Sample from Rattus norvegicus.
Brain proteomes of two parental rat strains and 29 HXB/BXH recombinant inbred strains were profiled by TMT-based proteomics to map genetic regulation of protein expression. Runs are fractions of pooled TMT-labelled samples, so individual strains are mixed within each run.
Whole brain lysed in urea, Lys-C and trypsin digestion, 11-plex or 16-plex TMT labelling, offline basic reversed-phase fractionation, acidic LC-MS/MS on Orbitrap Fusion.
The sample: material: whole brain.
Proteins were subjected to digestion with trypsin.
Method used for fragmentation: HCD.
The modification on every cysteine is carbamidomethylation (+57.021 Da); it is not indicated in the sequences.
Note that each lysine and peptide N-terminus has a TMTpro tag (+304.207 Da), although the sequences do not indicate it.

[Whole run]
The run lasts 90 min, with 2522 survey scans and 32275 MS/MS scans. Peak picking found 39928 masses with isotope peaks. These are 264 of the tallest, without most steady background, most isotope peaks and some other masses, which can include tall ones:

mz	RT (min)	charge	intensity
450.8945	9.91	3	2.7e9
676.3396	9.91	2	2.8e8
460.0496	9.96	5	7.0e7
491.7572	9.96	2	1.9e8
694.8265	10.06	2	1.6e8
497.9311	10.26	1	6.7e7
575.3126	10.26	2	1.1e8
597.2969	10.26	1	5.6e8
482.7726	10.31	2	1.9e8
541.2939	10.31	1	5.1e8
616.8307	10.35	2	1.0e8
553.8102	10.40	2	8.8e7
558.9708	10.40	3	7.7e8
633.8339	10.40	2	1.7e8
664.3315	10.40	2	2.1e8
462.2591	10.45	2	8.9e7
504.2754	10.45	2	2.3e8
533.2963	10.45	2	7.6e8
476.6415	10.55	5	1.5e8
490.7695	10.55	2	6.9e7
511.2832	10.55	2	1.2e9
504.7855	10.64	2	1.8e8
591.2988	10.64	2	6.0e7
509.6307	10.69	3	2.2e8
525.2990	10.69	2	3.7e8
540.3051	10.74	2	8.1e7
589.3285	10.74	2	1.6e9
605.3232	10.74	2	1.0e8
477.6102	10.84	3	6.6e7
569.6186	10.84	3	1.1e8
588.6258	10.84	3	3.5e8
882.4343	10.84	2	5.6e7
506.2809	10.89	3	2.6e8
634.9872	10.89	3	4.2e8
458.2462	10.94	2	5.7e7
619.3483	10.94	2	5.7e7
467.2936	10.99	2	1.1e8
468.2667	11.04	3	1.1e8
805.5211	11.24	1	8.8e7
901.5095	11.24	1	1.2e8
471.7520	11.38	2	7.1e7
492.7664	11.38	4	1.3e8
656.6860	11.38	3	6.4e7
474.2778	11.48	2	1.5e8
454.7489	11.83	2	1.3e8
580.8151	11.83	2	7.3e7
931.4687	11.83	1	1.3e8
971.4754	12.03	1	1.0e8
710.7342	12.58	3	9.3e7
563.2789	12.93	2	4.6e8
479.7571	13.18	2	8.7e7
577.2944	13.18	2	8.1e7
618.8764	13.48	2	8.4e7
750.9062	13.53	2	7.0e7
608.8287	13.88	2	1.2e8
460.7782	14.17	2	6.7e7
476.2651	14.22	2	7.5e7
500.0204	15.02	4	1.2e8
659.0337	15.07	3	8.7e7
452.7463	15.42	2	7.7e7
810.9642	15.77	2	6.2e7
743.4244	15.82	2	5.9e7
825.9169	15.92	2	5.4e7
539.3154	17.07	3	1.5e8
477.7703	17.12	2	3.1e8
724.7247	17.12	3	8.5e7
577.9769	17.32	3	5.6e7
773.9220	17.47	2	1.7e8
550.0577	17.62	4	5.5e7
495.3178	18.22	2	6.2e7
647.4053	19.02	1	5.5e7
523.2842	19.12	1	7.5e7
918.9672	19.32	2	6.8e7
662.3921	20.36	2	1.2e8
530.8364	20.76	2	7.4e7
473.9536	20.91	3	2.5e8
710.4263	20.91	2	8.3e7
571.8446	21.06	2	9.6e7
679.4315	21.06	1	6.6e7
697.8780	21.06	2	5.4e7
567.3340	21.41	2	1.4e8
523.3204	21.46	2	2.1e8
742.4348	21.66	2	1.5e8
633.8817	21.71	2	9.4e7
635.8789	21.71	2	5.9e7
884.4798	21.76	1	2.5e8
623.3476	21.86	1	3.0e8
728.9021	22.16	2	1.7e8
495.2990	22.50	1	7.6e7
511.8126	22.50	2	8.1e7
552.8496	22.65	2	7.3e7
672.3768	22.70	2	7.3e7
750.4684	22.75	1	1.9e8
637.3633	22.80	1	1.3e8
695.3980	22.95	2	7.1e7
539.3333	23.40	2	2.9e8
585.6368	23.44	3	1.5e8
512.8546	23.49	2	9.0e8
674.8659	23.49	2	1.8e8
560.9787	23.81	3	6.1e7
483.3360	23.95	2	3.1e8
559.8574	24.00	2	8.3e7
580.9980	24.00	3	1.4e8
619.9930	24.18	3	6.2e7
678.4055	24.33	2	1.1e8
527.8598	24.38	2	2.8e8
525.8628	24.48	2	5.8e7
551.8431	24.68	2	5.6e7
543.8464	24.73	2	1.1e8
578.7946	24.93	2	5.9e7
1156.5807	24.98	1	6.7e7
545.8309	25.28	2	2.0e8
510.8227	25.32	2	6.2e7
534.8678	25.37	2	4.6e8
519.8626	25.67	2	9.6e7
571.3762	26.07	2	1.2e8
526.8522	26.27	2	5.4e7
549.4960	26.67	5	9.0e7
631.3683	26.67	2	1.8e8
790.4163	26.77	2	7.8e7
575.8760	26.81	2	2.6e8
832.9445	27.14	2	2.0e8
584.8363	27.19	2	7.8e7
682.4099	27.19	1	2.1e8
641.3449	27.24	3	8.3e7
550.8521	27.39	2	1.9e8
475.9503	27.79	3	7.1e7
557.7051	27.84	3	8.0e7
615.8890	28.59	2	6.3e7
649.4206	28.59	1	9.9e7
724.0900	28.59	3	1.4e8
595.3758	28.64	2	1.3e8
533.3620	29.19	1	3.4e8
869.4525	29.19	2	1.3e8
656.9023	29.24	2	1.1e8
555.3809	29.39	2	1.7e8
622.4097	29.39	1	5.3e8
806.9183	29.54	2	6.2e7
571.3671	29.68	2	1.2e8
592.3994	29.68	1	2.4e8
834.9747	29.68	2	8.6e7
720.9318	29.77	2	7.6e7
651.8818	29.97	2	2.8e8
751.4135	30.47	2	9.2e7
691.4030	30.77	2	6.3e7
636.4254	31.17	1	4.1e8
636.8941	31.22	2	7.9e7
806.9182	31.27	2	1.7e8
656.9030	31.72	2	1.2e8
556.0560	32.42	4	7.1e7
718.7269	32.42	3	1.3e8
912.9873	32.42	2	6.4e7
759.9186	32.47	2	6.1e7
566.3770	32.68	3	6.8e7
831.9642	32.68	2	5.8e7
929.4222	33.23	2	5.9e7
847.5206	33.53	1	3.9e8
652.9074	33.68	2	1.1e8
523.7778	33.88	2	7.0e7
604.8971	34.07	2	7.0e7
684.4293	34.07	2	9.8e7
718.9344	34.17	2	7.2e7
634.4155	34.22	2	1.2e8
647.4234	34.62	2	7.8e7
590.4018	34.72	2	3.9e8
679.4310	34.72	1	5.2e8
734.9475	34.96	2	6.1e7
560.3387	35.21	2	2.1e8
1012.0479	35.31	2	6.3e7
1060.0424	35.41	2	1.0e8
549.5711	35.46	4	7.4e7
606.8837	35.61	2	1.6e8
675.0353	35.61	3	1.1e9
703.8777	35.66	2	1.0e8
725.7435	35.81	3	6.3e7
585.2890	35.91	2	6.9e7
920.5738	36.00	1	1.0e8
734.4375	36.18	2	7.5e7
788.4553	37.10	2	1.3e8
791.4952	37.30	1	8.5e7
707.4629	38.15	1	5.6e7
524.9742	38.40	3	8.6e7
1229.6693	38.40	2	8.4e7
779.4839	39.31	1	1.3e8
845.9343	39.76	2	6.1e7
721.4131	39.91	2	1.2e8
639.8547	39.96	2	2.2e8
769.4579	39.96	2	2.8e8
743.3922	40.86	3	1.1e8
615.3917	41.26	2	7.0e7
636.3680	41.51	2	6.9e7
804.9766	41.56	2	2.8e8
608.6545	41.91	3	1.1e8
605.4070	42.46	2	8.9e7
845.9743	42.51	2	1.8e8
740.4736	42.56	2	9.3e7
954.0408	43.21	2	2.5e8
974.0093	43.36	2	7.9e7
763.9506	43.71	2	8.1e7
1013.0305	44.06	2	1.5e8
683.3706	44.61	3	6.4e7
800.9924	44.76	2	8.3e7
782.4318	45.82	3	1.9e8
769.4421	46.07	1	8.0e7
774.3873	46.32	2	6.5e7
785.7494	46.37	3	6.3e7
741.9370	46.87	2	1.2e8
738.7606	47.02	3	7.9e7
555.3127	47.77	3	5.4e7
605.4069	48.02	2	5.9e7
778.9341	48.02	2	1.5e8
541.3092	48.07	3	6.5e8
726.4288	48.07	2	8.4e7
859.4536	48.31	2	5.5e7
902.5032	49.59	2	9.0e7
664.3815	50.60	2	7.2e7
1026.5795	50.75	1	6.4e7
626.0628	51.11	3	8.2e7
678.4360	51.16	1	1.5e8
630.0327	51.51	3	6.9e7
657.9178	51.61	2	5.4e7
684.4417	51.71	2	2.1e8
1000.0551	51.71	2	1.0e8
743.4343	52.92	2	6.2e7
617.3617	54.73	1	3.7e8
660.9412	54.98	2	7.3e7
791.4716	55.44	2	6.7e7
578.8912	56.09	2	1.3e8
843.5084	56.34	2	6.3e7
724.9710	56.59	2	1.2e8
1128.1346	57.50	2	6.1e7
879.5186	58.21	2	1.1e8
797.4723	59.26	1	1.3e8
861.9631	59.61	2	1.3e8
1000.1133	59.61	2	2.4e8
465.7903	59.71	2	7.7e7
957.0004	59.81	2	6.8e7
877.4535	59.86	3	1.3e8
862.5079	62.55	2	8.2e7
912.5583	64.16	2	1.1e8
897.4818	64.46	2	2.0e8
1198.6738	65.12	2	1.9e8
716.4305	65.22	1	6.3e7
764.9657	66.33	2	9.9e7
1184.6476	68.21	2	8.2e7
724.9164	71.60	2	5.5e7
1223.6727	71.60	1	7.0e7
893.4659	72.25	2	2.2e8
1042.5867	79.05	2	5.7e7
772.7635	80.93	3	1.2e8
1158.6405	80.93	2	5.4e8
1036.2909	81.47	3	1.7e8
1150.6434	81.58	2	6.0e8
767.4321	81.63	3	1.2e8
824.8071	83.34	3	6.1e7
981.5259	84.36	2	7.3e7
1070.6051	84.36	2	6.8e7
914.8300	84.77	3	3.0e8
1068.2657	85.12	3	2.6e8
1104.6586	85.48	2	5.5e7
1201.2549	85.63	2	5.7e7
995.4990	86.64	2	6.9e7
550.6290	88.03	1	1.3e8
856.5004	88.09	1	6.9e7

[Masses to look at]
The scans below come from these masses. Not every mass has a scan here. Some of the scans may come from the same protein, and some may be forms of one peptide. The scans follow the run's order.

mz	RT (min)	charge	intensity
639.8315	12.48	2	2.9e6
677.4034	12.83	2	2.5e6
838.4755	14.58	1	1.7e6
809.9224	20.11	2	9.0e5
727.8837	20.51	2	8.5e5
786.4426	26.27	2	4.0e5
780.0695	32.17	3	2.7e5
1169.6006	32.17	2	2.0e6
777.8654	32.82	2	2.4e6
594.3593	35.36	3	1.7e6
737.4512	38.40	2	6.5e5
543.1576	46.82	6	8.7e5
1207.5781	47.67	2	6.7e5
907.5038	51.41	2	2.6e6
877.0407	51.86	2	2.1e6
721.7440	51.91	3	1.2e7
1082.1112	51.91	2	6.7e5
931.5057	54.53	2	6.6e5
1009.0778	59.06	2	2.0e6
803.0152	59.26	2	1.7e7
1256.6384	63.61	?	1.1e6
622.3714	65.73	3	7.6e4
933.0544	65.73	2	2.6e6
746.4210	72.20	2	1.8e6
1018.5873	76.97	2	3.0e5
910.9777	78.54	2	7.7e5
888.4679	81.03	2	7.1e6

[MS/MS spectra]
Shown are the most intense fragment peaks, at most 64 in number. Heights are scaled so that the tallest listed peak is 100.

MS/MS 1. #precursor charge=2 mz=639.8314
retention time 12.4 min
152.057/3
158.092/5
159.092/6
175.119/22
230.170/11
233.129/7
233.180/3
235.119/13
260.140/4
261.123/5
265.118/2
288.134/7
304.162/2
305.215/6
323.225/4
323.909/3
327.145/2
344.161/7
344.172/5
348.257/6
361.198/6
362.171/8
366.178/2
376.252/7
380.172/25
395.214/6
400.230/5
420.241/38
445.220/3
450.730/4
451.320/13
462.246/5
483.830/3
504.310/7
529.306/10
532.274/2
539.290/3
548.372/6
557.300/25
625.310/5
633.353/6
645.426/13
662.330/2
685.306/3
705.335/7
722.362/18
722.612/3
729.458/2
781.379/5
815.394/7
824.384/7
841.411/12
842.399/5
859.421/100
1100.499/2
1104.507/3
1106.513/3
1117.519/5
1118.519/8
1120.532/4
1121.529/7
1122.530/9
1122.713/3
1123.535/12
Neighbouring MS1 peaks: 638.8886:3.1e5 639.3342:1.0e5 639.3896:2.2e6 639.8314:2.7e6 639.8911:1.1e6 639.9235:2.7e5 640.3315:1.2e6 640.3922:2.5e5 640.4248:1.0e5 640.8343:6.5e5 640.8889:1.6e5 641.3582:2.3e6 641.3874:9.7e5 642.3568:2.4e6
Leading candidate: DHPYTWR (near certain, 99%)
Annotated peaks: 158.09 y1-NH3 | 159.09 imm. W | 175.12 y1 | 233.13 PY-CO internal | 235.12 HP internal | 260.14 TW-CO internal | 261.12 PY internal | 265.12 YT internal | 288.13 TW internal | 305.22 tag ion | 344.16 PYT-H2O internal | 344.17 y2-NH3 | 361.20 y2 | 362.17 PYT internal | 420.24 b1 | 445.22 y3-NH3 | 450.73 b5-H2O²⁺ | 462.25 y3 | 529.31 a2 | 539.29 b2-H2O | 557.30 b2 | 625.31 y4 | 705.34 y5-NH3 | 722.36 y5 | 841.41 y6-H2O | 842.40 y6-NH3 | 859.42 y6

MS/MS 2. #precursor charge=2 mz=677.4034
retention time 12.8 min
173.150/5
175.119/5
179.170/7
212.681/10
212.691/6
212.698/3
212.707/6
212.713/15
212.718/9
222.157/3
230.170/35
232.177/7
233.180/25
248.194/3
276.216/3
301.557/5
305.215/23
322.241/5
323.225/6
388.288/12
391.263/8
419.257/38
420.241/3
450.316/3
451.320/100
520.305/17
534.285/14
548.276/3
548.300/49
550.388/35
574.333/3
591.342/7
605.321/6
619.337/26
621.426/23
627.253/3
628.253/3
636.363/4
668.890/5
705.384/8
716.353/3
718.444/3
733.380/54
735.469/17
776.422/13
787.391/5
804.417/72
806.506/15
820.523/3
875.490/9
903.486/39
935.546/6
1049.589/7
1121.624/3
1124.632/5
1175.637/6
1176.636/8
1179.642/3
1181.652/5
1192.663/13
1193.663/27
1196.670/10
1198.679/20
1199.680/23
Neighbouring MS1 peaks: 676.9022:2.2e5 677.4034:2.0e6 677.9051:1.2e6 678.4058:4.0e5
Leading candidate: NEANAVK (near certain, 99%)
Annotated peaks: 305.22 tag ion | 391.26 a1 | 419.26 b1 | 451.32 y1 | 520.31 a2 | 548.30 b2 | 550.39 y2 | 591.34 a3 | 619.34 b3 | 621.43 y3 | 668.89 precursor-NH3²⁺ | 705.38 a4 | 716.35 b4-NH3 | 718.44 y4-NH3 | 733.38 b4 | 735.47 y4 | 776.42 a5 | 787.39 b5-NH3 | 804.42 b5 | 806.51 y5 | 875.49 a6 | 903.49 b6 | 935.55 y6

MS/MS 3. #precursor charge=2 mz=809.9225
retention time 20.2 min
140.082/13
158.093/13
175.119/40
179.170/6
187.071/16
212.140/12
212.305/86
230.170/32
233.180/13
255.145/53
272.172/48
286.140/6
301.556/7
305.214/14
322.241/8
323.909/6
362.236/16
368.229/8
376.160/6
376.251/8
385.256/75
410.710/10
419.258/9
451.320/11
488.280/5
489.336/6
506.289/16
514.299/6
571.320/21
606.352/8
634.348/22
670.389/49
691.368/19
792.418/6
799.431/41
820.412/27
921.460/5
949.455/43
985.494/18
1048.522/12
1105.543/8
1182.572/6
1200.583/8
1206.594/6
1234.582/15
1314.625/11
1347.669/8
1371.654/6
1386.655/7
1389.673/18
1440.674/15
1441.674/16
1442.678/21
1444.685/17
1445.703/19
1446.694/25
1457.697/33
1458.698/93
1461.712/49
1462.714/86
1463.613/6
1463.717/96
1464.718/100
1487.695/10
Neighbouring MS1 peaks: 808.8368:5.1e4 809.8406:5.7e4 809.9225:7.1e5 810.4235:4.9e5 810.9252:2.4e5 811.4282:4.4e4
Leading candidate: GGSQGEEVGELPR (near certain, 99%)
Annotated peaks: 158.09 y1-NH3 | 175.12 y1 | 255.15 y2-NH3 | 272.17 y2 | 286.14 EVG internal | 305.21 tag ion | 362.24 b1 | 368.23 y3-NH3 | 385.26 y3 | 419.26 b2 | 488.28 b3-H2O | 506.29 b3 | 514.30 y4 | 571.32 y5 | 606.35 a4 | 634.35 b4 | 670.39 y6 | 691.37 b5 | 792.42 a6 | 799.43 y7 | 820.41 b6 | 921.46 a7 | 949.46 b7 | 985.49 y9 | 1048.52 b8 | 1105.54 b9 | 1182.57 y11-H2O | 1200.58 y11 | 1206.59 a10 | 1234.58 b10 | 1347.67 b11

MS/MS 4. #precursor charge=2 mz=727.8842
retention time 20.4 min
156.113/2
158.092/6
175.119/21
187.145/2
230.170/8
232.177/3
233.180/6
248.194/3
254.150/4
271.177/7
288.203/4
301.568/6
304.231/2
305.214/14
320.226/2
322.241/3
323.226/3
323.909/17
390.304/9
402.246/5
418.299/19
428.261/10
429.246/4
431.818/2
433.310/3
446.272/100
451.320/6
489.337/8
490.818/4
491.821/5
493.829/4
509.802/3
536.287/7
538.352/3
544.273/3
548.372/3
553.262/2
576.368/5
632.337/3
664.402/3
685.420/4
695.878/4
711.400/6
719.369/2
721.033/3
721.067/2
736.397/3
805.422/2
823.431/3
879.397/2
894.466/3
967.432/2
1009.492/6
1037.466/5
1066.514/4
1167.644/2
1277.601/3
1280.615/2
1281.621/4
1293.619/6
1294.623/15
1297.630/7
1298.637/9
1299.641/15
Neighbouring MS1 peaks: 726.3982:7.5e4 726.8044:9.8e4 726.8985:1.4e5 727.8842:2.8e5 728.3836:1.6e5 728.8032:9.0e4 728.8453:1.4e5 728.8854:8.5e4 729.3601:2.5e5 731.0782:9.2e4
Leading candidate: LASCSADGTIR (near certain, 99%)
Annotated peaks: 158.09 y1-NH3 | 175.12 y1 | 271.18 y2-NH3 | 288.20 y2 | 305.21 tag ion | 390.30 a1 | 418.30 b1 | 428.26 y4-H2O | 429.25 y4-NH3 | 446.27 y4 | 489.34 b2 | 544.27 y5-NH3 | 548.37 a3 | 576.37 b3 | 632.34 y6 | 719.37 y7 | 736.40 b4 | 805.42 b5-H2O | 823.43 b5 | 879.40 y8 | 894.47 b6 | 1009.49 b7 | 1037.47 y10 | 1066.51 b8

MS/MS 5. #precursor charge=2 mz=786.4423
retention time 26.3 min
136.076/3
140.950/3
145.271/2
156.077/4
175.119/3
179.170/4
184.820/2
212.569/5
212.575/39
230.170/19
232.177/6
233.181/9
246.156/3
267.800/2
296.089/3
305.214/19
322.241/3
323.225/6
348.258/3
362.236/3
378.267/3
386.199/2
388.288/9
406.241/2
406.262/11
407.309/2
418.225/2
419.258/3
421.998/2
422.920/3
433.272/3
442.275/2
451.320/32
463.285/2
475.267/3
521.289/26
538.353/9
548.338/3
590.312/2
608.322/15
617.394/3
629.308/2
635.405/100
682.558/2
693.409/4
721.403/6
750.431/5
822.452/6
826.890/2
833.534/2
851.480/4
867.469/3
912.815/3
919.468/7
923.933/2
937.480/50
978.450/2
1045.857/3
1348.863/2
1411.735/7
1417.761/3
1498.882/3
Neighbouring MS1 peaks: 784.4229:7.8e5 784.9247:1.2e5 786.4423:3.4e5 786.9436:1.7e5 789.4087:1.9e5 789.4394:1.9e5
Leading candidate: TDSLTDPSK (near certain, 99%)
Annotated peaks: 305.21 tag ion | 378.27 a1 | 406.26 b1 | 451.32 y1 | 521.29 b2 | 538.35 y2 | 590.31 b3-H2O | 608.32 b3 | 617.39 y3-H2O | 635.41 y3 | 693.41 a4 | 721.40 b4 | 750.43 y4 | 822.45 b5 | 851.48 y5 | 919.47 b6-H2O | 937.48 b6

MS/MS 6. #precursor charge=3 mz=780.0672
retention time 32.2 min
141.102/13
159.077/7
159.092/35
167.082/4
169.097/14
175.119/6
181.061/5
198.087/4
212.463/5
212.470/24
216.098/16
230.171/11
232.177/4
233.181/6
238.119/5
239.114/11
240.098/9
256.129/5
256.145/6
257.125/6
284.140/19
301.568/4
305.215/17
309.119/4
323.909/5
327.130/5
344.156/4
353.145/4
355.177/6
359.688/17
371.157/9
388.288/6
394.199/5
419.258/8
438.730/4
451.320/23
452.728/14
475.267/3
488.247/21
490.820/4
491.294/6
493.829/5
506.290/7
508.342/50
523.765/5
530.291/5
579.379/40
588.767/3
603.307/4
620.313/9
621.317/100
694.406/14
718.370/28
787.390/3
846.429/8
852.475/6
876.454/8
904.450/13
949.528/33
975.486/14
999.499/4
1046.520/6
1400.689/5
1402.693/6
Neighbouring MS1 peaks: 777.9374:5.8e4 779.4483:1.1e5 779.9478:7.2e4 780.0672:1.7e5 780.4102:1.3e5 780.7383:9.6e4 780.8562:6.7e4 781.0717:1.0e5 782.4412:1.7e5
Leading candidate: NSDPWAASQQPASDAGK (near certain, 99%)
Annotated peaks: 141.10 PA-CO internal | 159.08 AS internal | 159.09 imm. W | 169.10 PA internal | 198.09 SQ-H2O internal | 216.10 SQ internal | 238.12 PAS-H2O internal | 256.13 PAS internal | 256.15 PW-CO internal | 257.13 QQ internal | 284.14 PW internal | 305.22 tag ion | 344.16 SQQ internal | 355.18 PWA internal | 371.16 PASD internal | 419.26 b1 | 451.32 y1 | 475.27 y7²⁺ | 506.29 b2 | 508.34 y2 | 530.29 y8-H2O²⁺ | 579.38 y3 | 603.31 b3-H2O | 621.32 b3 | 694.41 y4 | 718.37 b4 | 852.48 y6 | 876.45 a5 | 904.45 b5 | 949.53 y7 | 975.49 b6 | 1046.52 b7

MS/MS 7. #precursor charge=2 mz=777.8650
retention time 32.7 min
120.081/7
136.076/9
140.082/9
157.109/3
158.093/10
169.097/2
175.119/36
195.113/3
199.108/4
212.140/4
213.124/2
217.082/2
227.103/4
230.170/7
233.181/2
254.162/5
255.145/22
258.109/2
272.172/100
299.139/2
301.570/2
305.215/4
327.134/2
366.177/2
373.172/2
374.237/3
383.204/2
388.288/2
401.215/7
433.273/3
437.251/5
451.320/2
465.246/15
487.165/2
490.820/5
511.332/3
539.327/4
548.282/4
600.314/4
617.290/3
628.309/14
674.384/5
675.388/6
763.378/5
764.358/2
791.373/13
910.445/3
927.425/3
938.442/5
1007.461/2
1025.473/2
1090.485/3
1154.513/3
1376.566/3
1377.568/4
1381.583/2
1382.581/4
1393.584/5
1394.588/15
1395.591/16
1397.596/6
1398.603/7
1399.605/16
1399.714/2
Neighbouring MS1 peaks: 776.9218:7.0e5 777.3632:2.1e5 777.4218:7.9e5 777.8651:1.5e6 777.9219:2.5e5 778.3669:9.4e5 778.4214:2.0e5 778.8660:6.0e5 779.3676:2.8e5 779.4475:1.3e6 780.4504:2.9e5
Leading candidate: CYYFSEEPR (near certain, 99%)
Annotated peaks: 120.08 imm. F | 136.08 imm. Y | 157.11 y1-H2O | 158.09 y1-NH3 | 175.12 y1 | 199.11 EP-CO internal | 217.08 SE internal | 227.10 EP internal | 254.16 y2-H2O | 255.15 y2-NH3 | 272.17 y2 | 299.14 YY-CO internal | 305.22 tag ion | 327.13 YY internal | 383.20 y3-H2O | 401.22 y3 | 437.25 a1 | 465.25 b1 | 600.31 a2 | 617.29 y5 | 628.31 b2 | 763.38 a3 | 764.36 y6 | 791.37 b3 | 910.45 a4 | 927.43 y7 | 938.44 b4 | 1007.46 b5-H2O | 1025.47 b5 | 1090.49 y8 | 1154.51 b6

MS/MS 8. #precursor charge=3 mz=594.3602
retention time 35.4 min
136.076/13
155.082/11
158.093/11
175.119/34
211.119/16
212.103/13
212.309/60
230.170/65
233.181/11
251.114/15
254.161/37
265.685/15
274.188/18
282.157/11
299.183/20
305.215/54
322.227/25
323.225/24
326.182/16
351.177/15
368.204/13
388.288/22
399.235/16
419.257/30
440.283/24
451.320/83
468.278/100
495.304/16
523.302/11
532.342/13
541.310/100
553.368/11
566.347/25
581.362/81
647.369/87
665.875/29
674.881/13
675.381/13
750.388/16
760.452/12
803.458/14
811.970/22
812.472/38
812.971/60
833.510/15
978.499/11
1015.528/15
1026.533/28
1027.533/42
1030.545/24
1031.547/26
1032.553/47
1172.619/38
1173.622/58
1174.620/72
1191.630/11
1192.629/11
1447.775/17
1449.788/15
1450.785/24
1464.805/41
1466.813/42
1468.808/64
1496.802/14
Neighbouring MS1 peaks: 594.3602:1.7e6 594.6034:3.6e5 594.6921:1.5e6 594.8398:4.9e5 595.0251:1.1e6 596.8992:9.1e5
Leading candidate: YIPNRGPLDK (near certain, 99%)
Annotated peaks: 136.08 imm. Y | 305.22 tag ion | 368.20 PNR internal | 440.28 a1 | 451.32 y1 | 468.28 b1 | 495.30 y6²⁺ | 553.37 a2 | 566.35 y2 | 581.36 b2 | 665.88 b9²⁺ | 833.51 y5

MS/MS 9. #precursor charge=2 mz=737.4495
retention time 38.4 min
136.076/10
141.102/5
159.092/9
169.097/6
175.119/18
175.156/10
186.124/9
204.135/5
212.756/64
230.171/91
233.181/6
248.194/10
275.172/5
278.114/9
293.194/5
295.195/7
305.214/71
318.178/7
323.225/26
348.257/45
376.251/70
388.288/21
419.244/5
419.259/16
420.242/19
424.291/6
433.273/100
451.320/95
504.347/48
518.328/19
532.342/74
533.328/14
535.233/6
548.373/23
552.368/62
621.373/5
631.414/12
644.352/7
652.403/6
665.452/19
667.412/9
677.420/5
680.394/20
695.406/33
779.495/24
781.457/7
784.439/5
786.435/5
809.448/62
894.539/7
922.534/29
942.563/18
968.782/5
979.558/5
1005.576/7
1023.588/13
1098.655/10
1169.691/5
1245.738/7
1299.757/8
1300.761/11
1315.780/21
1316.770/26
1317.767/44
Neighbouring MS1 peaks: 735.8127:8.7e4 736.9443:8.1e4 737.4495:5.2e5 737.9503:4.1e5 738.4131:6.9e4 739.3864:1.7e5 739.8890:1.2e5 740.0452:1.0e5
Leading candidate: AGVYNLTK (near certain, 99%)
Annotated peaks: 136.08 imm. Y | 278.11 YN internal | 305.21 tag ion | 348.26 a1 | 376.25 b1 | 433.27 b2 | 451.32 y1 | 504.35 a3 | 532.34 b3 | 552.37 y2 | 665.45 y3 | 667.41 a4 | 695.41 b4 | 779.50 y4 | 781.46 a5 | 809.45 b5 | 894.54 a6 | 922.53 b6 | 942.56 y5 | 1005.58 b7-H2O | 1023.59 b7 | 1098.66 y7

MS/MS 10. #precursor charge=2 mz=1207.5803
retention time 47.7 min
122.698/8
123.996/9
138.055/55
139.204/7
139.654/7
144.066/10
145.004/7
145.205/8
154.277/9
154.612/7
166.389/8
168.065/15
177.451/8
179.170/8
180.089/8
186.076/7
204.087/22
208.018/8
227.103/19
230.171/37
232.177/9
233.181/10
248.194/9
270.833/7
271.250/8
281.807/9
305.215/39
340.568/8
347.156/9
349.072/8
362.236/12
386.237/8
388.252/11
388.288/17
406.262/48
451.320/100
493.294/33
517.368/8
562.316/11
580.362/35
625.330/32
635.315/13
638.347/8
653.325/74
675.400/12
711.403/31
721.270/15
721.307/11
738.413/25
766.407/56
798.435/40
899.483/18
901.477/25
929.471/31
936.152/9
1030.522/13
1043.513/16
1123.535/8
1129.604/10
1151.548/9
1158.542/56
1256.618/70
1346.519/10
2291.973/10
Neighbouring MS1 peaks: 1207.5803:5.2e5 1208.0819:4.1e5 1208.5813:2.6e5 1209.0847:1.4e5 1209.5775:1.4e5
Leading candidate: TSCLYNDPEMTSMEK (near certain, 99%)
Annotated peaks: 227.10 PE internal | 305.22 tag ion | 406.26 b1 | 451.32 y1 | 493.29 b2 | 580.36 y2 | 625.33 a3 | 635.32 b3-H2O | 653.33 b3 | 711.40 y3 | 738.41 a4 | 766.41 b4 | 798.44 y4 | 899.48 y5 | 901.48 a5 | 929.47 b5 | 1030.52 y6 | 1043.51 b6 | 1158.54 b7 | 1256.62 y8

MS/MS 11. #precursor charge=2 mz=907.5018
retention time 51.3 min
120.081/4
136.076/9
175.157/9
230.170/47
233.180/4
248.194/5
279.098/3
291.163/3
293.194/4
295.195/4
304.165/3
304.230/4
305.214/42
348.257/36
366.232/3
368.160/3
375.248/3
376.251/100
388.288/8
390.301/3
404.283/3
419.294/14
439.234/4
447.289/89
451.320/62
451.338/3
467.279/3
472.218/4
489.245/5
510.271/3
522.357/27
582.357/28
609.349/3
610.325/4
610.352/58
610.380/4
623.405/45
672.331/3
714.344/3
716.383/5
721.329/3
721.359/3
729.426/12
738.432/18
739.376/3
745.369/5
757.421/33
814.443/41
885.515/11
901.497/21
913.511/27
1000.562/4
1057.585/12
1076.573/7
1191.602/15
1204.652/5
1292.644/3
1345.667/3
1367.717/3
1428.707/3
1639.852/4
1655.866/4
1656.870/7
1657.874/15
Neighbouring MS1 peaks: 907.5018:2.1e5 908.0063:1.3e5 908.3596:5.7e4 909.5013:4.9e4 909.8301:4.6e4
Leading candidate: AAYFGVYDTAK (near certain, 99%)
Annotated peaks: 120.08 imm. F | 136.08 imm. Y | 279.10 YD internal | 304.17 FGV internal | 305.21 tag ion | 348.26 a1 | 368.16 YFG internal | 376.25 b1 | 419.29 a2 | 447.29 b2 | 451.32 y1 | 522.36 y2 | 582.36 a3 | 610.35 b3 | 623.41 y3 | 729.43 a4 | 738.43 y4 | 757.42 b4 | 814.44 b5 | 885.52 a6 | 901.50 y5 | 913.51 b6 | 1000.56 y6 | 1057.59 y7 | 1076.57 b7 | 1191.60 b8 | 1204.65 y8 | 1292.64 b9 | 1345.67 b10-H2O | 1367.72 y9

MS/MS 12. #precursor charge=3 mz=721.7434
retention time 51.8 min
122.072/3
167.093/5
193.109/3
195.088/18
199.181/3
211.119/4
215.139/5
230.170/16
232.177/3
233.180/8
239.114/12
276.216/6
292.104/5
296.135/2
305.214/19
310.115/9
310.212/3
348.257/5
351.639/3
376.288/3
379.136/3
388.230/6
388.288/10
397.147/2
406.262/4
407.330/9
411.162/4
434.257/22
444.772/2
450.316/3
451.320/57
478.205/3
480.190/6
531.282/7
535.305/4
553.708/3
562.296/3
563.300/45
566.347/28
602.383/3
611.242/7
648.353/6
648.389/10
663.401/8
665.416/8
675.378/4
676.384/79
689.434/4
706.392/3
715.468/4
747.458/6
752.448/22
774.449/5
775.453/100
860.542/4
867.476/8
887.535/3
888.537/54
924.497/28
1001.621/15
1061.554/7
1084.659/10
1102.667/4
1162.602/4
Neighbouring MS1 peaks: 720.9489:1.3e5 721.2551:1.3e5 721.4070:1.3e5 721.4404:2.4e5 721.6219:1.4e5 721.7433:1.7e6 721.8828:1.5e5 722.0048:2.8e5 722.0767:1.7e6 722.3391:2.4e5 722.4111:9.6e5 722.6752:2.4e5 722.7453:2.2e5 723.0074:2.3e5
Leading candidate: EEIVLLTHGDSVDK (near certain, 99%)
Annotated peaks: 167.09 HG-CO internal | 195.09 HG internal | 211.12 TH-CO internal | 215.14 LT internal | 239.11 TH internal | 296.14 THG internal | 305.21 tag ion | 310.12 HGD internal | 397.15 HGDS internal | 406.26 a1 | 411.16 THGD internal | 434.26 b1 | 451.32 y1 | 531.28 y7²⁺ | 535.31 a2 | 563.30 b2 | 566.35 y2 | 648.39 a3 | 665.42 y3 | 676.38 b3 | 706.39 b10²⁺ | 747.46 a4 | 752.45 y4 | 775.45 b4 | 860.54 a5 | 867.48 y5 | 888.54 b5 | 924.50 y6 | 1001.62 b6 | 1061.55 y7 | 1084.66 b7-H2O | 1102.67 b7 | 1162.60 y8

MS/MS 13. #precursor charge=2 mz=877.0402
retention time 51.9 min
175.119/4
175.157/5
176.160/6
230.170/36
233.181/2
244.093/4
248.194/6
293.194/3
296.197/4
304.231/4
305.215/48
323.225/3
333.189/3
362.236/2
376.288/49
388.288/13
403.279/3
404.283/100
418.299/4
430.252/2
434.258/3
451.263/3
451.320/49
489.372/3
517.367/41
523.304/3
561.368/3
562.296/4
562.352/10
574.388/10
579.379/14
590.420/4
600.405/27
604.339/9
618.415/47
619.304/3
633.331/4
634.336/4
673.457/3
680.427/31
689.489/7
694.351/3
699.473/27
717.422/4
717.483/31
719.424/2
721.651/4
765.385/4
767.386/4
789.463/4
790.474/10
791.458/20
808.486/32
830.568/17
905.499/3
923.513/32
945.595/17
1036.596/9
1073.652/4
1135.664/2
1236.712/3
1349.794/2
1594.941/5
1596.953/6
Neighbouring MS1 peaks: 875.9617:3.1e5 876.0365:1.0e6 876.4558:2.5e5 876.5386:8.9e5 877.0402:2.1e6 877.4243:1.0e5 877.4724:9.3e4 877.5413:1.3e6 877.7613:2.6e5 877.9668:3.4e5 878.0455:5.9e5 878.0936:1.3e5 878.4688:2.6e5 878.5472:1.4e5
Leading candidate: VLTVGDRTGVK (very likely, 90%)
Annotated peaks: 305.22 tag ion | 376.29 a1 | 404.28 b1 | 451.32 y1 | 489.37 a2 | 517.37 b2 | 590.42 a3 | 600.41 b3-H2O | 618.42 b3 | 689.49 a4 | 699.47 b4-H2O | 717.48 b4

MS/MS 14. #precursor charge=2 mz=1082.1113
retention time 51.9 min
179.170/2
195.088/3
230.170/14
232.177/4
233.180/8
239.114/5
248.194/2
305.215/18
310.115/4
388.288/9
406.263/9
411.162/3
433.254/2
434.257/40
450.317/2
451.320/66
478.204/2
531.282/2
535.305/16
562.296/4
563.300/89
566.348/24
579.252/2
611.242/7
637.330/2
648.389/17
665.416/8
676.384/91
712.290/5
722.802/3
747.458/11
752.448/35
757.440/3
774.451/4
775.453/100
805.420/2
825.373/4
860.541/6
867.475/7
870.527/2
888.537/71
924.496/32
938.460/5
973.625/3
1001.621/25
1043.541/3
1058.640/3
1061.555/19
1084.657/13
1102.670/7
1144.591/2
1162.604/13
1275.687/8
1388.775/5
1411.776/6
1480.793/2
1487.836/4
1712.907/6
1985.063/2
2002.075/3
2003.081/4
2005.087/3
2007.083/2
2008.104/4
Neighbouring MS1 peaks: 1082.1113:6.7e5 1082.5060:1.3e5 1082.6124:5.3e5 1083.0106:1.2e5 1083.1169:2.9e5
Same neutral mass as scan 12, at another charge and at about the same time. Shared peaks include scan 12's y2, y3, y4, y5, y6, y7, y7²⁺ and y8.
Leading candidate: EEIVLLTHGDSVDK (near certain, 99%)
Annotated peaks: 195.09 HG internal | 239.11 TH internal | 305.22 tag ion | 310.12 HGD internal | 406.26 a1 | 411.16 THGD internal | 434.26 b1 | 451.32 y1 | 531.28 y7²⁺ | 535.31 a2 | 563.30 b2 | 566.35 y2 | 648.39 a3 | 665.42 y3 | 676.38 b3 | 747.46 a4 | 752.45 y4 | 757.44 b4-H2O | 775.45 b4 | 860.54 a5 | 867.48 y5 | 870.53 b5-H2O | 888.54 b5 | 924.50 y6 | 973.63 a6 | 1001.62 b6 | 1043.54 y7-H2O | 1061.56 y7 | 1084.66 b7-H2O | 1102.67 b7 | 1144.59 y8-H2O | 1162.60 y8 | 1275.69 y9 | 1388.78 y10 | 1411.78 b10 | 1480.79 b11-H2O | 1487.84 y11 | 1712.91 b13

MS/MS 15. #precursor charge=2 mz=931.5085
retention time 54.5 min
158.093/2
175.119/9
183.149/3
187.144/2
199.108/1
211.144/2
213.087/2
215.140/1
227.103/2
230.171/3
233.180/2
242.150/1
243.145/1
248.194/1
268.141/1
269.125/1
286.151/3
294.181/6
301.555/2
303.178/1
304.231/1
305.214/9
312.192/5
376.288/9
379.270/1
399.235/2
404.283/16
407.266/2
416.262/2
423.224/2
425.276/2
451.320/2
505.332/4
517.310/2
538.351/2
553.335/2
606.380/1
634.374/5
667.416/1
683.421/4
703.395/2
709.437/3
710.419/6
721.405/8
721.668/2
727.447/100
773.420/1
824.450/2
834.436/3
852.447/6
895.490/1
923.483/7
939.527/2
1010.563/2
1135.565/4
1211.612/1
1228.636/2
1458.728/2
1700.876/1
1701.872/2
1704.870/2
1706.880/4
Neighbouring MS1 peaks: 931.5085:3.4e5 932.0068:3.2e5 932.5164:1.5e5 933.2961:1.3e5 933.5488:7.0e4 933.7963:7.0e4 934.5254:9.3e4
Leading candidate: VTESMAPDPLTLQR (near certain, 99%)
Annotated peaks: 158.09 y1-NH3 | 175.12 y1 | 183.15 PL-CO internal | 187.14 LT-CO internal | 211.14 PL internal | 213.09 PD internal | 215.14 LT internal | 242.15 LQ internal | 286.15 y2-NH3 | 294.18 PLT-H2O internal | 303.18 y2 | 305.21 tag ion | 312.19 PLT internal | 376.29 a1 | 399.24 y3-NH3 | 404.28 b1 | 416.26 y3 | 423.22 PDPL internal | 425.28 PLTL internal | 505.33 b2 | 517.31 y4 | 553.34 PLTLQ internal | 606.38 a3 | 634.37 b3 | 703.40 b4-H2O | 709.44 y6-H2O | 710.42 y6-NH3 | 721.41 b4 | 727.45 y6 | 824.45 a5 | 834.44 b5-H2O | 852.45 b5 | 895.49 a6 | 923.48 b6 | 939.53 y8 | 1010.56 y9 | 1135.57 b8 | 1211.61 y11-NH3 | 1228.64 y11 | 1458.73 y13

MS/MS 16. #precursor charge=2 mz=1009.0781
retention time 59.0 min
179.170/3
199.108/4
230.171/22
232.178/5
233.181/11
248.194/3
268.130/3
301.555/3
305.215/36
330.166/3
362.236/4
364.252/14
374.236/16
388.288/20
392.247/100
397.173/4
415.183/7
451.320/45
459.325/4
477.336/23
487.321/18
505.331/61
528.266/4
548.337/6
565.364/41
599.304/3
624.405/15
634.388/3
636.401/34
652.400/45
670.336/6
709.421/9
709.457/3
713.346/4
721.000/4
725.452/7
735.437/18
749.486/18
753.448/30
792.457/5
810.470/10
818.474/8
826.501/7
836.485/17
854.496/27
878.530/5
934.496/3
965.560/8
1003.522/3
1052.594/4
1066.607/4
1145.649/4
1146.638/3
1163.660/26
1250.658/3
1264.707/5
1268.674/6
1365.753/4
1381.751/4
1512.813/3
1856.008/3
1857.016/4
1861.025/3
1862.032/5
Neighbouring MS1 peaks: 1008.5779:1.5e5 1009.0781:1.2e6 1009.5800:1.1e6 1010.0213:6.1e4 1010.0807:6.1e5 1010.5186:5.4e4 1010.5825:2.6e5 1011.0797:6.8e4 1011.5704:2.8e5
Leading candidate: SIFTTPTSELANK (near certain, 99%)
Annotated peaks: 199.11 TP internal | 305.22 tag ion | 330.17 SEL internal | 364.25 a1 | 392.25 b1 | 415.18 PTSE internal | 451.32 y1 | 477.34 a2 | 487.32 b2-H2O | 505.33 b2 | 528.27 PTSEL internal | 548.34 y2-NH3 | 565.36 y2 | 599.30 PTSELA internal | 624.41 a3 | 634.39 b3-H2O | 636.40 y3 | 652.40 b3 | 725.45 a4 | 735.44 b4-H2O | 749.49 y4 | 753.45 b4 | 826.50 a5 | 836.49 b5-H2O | 854.50 b5 | 878.53 y5 | 965.56 y6 | 1052.59 b7 | 1066.61 y7 | 1145.65 y8-H2O | 1146.64 y8-NH3 | 1163.66 y8 | 1250.66 b9-H2O | 1264.71 y9 | 1268.67 b9 | 1365.75 y10 | 1381.75 b10 | 1512.81 y11

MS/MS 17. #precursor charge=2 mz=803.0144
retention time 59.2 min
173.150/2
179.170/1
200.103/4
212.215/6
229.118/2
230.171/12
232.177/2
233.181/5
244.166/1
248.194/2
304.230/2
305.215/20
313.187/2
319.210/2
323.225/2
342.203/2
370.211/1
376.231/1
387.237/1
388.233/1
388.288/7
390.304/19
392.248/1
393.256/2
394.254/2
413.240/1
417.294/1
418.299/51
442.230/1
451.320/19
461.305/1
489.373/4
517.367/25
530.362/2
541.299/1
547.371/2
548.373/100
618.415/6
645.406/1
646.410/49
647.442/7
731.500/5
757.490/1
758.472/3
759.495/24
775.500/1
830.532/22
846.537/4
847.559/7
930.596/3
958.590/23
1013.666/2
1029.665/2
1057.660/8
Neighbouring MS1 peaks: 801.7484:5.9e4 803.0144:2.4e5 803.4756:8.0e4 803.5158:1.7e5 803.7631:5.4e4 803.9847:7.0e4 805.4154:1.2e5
Leading candidate: LVEIAQVPK (near certain, 99%)
Annotated peaks: 200.10 AQ internal | 229.12 VE internal | 305.22 tag ion | 313.19 IAQ internal | 342.20 VEI internal | 390.30 a1 | 413.24 VEIA internal | 418.30 b1 | 442.23 EIAQ internal | 451.32 y1 | 489.37 a2 | 517.37 b2 | 530.36 y2-H2O | 548.37 y2 | 618.42 a3 | 646.41 b3 | 647.44 y3 | 731.50 a4 | 757.49 y4-H2O | 758.47 y4-NH3 | 759.50 b4 | 775.50 y4 | 830.53 b5 | 846.54 y5 | 930.60 a6 | 958.59 b6 | 1029.67 a7 | 1057.66 b7

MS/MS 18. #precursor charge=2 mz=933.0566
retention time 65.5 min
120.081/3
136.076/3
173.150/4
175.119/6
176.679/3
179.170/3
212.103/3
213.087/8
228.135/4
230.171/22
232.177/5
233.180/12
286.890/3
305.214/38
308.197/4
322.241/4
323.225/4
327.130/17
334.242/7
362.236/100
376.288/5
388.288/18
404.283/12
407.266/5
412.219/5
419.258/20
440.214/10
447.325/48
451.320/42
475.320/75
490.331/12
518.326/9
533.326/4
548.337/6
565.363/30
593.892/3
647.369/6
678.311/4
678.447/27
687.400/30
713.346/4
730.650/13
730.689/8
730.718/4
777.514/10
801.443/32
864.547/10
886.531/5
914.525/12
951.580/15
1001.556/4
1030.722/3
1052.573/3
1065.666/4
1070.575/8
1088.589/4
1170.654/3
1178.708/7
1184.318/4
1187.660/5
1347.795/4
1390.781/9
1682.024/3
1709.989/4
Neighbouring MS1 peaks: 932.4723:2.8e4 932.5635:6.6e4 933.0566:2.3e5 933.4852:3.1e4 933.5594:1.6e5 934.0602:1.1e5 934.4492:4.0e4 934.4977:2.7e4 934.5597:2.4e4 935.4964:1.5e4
Leading candidate: GLPDNISSVLNK (near certain, 99%)
Annotated peaks: 213.09 PD internal | 228.14 NI internal | 305.21 tag ion | 327.13 PDN internal | 334.24 a1 | 362.24 b1 | 440.21 LPDN internal | 447.33 a2 | 451.32 y1 | 475.32 b2 | 548.34 y2-NH3 | 565.36 y2 | 647.37 y9²⁺ | 678.45 y3 | 687.40 b4 | 777.51 y4 | 801.44 b5 | 864.55 y5 | 886.53 a6 | 914.53 b6 | 951.58 y6 | 1001.56 b7 | 1070.58 b8-H2O | 1088.59 b8 | 1178.71 y8 | 1187.66 b9 | 1390.78 y10

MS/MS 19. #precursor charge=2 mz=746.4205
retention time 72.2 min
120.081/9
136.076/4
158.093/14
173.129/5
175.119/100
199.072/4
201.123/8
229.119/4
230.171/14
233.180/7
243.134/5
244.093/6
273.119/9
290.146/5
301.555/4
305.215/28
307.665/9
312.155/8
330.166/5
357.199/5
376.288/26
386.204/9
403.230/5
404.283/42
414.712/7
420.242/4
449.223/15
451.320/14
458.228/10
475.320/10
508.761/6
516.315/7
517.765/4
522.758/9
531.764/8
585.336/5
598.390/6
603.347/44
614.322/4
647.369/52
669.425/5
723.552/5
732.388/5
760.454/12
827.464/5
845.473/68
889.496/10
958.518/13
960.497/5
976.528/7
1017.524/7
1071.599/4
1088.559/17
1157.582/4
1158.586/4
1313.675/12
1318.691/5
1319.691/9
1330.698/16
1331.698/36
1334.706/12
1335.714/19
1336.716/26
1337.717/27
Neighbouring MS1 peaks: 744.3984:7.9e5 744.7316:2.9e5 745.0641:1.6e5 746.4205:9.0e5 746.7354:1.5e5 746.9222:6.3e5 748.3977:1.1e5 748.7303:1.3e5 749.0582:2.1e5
Leading candidate: VAGDIESLLDR (near certain, 99%)
Annotated peaks: 158.09 y1-NH3 | 173.13 SL-CO internal | 175.12 y1 | 201.12 SL internal | 229.12 DI internal | 243.13 IE internal | 244.09 AGD internal | 273.12 y2-NH3 | 290.15 y2 | 305.22 tag ion | 312.16 IES-H2O internal | 330.17 IES internal | 376.29 a1 | 386.20 y3-NH3 | 403.23 y3 | 404.28 b1 | 475.32 b2 | 516.32 y4 | 585.34 y5-H2O | 603.35 y5 | 647.37 b4 | 732.39 y6 | 760.45 b5 | 827.46 y7-H2O | 845.47 y7 | 889.50 b6 | 958.52 b7-H2O | 960.50 y8 | 976.53 b7 | 1017.52 y9 | 1071.60 b8-H2O | 1088.56 y10

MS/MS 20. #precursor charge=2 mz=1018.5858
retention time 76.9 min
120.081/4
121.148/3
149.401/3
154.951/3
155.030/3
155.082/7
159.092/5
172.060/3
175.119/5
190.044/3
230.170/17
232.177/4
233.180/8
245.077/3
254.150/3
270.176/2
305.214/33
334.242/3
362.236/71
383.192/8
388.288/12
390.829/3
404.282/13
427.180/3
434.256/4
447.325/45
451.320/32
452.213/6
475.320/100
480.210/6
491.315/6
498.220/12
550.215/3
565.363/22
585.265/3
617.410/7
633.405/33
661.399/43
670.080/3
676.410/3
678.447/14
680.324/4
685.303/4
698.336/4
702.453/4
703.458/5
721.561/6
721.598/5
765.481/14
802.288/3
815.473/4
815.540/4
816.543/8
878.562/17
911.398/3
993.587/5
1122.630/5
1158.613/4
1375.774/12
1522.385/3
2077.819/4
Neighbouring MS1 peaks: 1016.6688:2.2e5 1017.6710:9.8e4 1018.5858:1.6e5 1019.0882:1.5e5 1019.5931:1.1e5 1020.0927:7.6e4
Leading candidate: GLWPGVEDLSLNK (near certain, 99%)
Annotated peaks: 155.08 PG internal | 159.09 imm. W | 245.08 ED internal | 254.15 PGV internal | 305.21 tag ion | 334.24 a1 | 362.24 b1 | 383.19 PGVE internal | 447.33 a2 | 451.32 y1 | 475.32 b2 | 498.22 PGVED internal | 565.36 y2 | 633.41 a3 | 661.40 b3 | 678.45 y3 | 765.48 y4 | 815.47 b5 | 878.56 y5 | 993.59 y6 | 1122.63 y7 | 1158.61 b8 | 1375.77 y10

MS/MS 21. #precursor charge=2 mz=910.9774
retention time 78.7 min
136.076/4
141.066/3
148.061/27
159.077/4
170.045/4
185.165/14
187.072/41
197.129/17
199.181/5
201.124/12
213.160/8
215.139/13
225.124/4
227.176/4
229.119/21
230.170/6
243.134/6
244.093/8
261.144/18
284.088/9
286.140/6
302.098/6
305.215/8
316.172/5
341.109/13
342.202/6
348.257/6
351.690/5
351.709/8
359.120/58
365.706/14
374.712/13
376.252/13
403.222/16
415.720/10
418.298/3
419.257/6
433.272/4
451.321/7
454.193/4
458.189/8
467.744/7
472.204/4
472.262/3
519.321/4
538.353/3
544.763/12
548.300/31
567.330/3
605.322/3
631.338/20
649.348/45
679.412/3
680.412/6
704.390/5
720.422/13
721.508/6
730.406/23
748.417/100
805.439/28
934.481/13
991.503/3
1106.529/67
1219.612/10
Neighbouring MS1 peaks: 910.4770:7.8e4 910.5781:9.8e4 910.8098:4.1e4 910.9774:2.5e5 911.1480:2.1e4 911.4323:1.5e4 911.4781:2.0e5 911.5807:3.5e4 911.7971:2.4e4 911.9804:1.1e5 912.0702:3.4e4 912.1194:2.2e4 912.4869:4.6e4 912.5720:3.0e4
Leading candidate: AGDTVGEGDLLVELE (near certain, 99%)
Annotated peaks: 148.06 y1 | 159.08 GE-CO internal | 185.17 LV-CO internal | 187.07 GE internal | 199.18 LL-CO internal | 201.12 TV internal | 213.16 LV internal | 227.18 LL internal | 229.12 DL internal | 243.13 y2-H2O | 244.09 GEG internal | 261.14 y2 | 284.09 EGD-H2O internal | 286.14 VGE internal | 302.10 EGD internal | 305.22 tag ion | 342.20 DLL internal | 348.26 a1 | 359.12 GEGD internal | 376.25 b1 | 433.27 b2 | 548.30 b3 | 631.34 b4-H2O | 649.35 b4 | 720.42 a5 | 730.41 b5-H2O | 748.42 b5 | 805.44 b6 | 934.48 b7 | 991.50 b8 | 1106.53 b9 | 1219.61 b10

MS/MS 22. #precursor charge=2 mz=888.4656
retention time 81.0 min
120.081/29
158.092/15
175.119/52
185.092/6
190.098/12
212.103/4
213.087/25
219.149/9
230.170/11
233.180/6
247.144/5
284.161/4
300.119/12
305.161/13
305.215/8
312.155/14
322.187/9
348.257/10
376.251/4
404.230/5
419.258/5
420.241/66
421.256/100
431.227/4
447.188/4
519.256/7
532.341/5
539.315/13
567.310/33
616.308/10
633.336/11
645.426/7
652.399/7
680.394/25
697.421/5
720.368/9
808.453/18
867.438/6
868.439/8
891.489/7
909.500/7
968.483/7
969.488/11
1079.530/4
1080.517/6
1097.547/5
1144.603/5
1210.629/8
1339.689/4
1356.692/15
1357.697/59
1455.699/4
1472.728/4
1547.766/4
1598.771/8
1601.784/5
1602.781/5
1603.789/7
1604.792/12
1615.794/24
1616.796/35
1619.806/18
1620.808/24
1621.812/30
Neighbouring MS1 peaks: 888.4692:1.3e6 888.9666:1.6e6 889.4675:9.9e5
Leading candidate: DFLQTFSPDVFR (near certain, 99%)
Annotated peaks: 120.08 imm. F | 158.09 y1-NH3 | 175.12 y1 | 185.09 SP internal | 213.09 PD internal | 219.15 VF-CO internal | 247.14 VF internal | 300.12 SPD internal | 305.16 y2-NH3 | 305.22 tag ion | 312.16 PDV internal | 322.19 y2 | 404.23 y3-NH3 | 420.24 b1 | 421.26 y3 | 447.19 FSPD internal | 519.26 y4-NH3 | 539.32 a2 | 567.31 b2 | 616.31 y5-NH3 | 633.34 y5 | 652.40 a3 | 680.39 b3 | 720.37 y6 | 808.45 b4 | 867.44 y7 | 891.49 b5-H2O | 909.50 b5 | 968.48 y8 | 1356.69 y11

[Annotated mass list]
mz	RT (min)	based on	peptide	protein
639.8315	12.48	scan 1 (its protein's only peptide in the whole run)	DHPYTWR	Ppme1 (rests on one peptide)
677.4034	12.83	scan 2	NEANAVK	Ranbp2
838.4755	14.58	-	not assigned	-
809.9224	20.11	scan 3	GGSQGEEVGELPR	Cnp
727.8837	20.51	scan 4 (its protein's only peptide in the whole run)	LASCSADGTIR	Strn4 (rests on one peptide)
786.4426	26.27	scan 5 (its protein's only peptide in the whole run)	TDSLTDPSK	Clock (rests on one peptide)
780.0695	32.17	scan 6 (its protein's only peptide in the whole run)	NSDPWAASQQPASDAGK	Epn2 (rests on one peptide)
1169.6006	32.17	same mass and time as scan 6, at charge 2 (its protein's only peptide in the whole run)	NSDPWAASQQPASDAGK	Epn2 (rests on one peptide)
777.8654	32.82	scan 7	CYYFSEEPR	Clec2l
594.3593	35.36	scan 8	YIPNRGPLDK	Rpl10
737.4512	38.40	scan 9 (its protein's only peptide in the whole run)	AGVYNLTK	Pecr (rests on one peptide)
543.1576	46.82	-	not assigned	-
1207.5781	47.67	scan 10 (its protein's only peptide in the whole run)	TSCLYNDPEMTSMEK	Prune2 (rests on one peptide)
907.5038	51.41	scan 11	AAYFGVYDTAK	Slc25a4
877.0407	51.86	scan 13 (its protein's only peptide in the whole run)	VLTVGDRTGVK	Taf1c (rests on one peptide)
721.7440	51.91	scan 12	EEIVLLTHGDSVDK	Gmps
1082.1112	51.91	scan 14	EEIVLLTHGDSVDK	Gmps
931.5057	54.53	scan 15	VTESMAPDPLTLQR	Aatk
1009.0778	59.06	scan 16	SIFTTPTSELANK	Ranbp2
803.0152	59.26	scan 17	LVEIAQVPK	Ugp2
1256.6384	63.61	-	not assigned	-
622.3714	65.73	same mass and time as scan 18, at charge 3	GLPDNISSVLNK	Ugp2
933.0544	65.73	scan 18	GLPDNISSVLNK	Ugp2
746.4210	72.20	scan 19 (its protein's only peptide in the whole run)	VAGDIESLLDR	Cacna2d2 (rests on one peptide)
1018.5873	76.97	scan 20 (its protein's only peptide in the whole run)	GLWPGVEDLSLNK	Lpcat3 (rests on one peptide)
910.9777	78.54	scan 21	AGDTVGEGDLLVELE	Pcca
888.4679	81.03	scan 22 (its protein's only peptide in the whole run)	DFLQTFSPDVFR	Cars2 (rests on one peptide)

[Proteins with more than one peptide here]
- Scans 2 and 16: 2 peptides of E3 SUMO-protein ligase RanBP2 (Ranbp2, A0A8I5YC36). These scans cover residues 1134-1146 and 1546-1552 of its 3114 residues.
- Scans 17 and 18: 2 peptides of UTP--glucose-1-phosphate uridylyltransferase (Ugp2, A0A9K3Y8H8). These scans cover residues 96-107 and 304-312 of its 508 residues.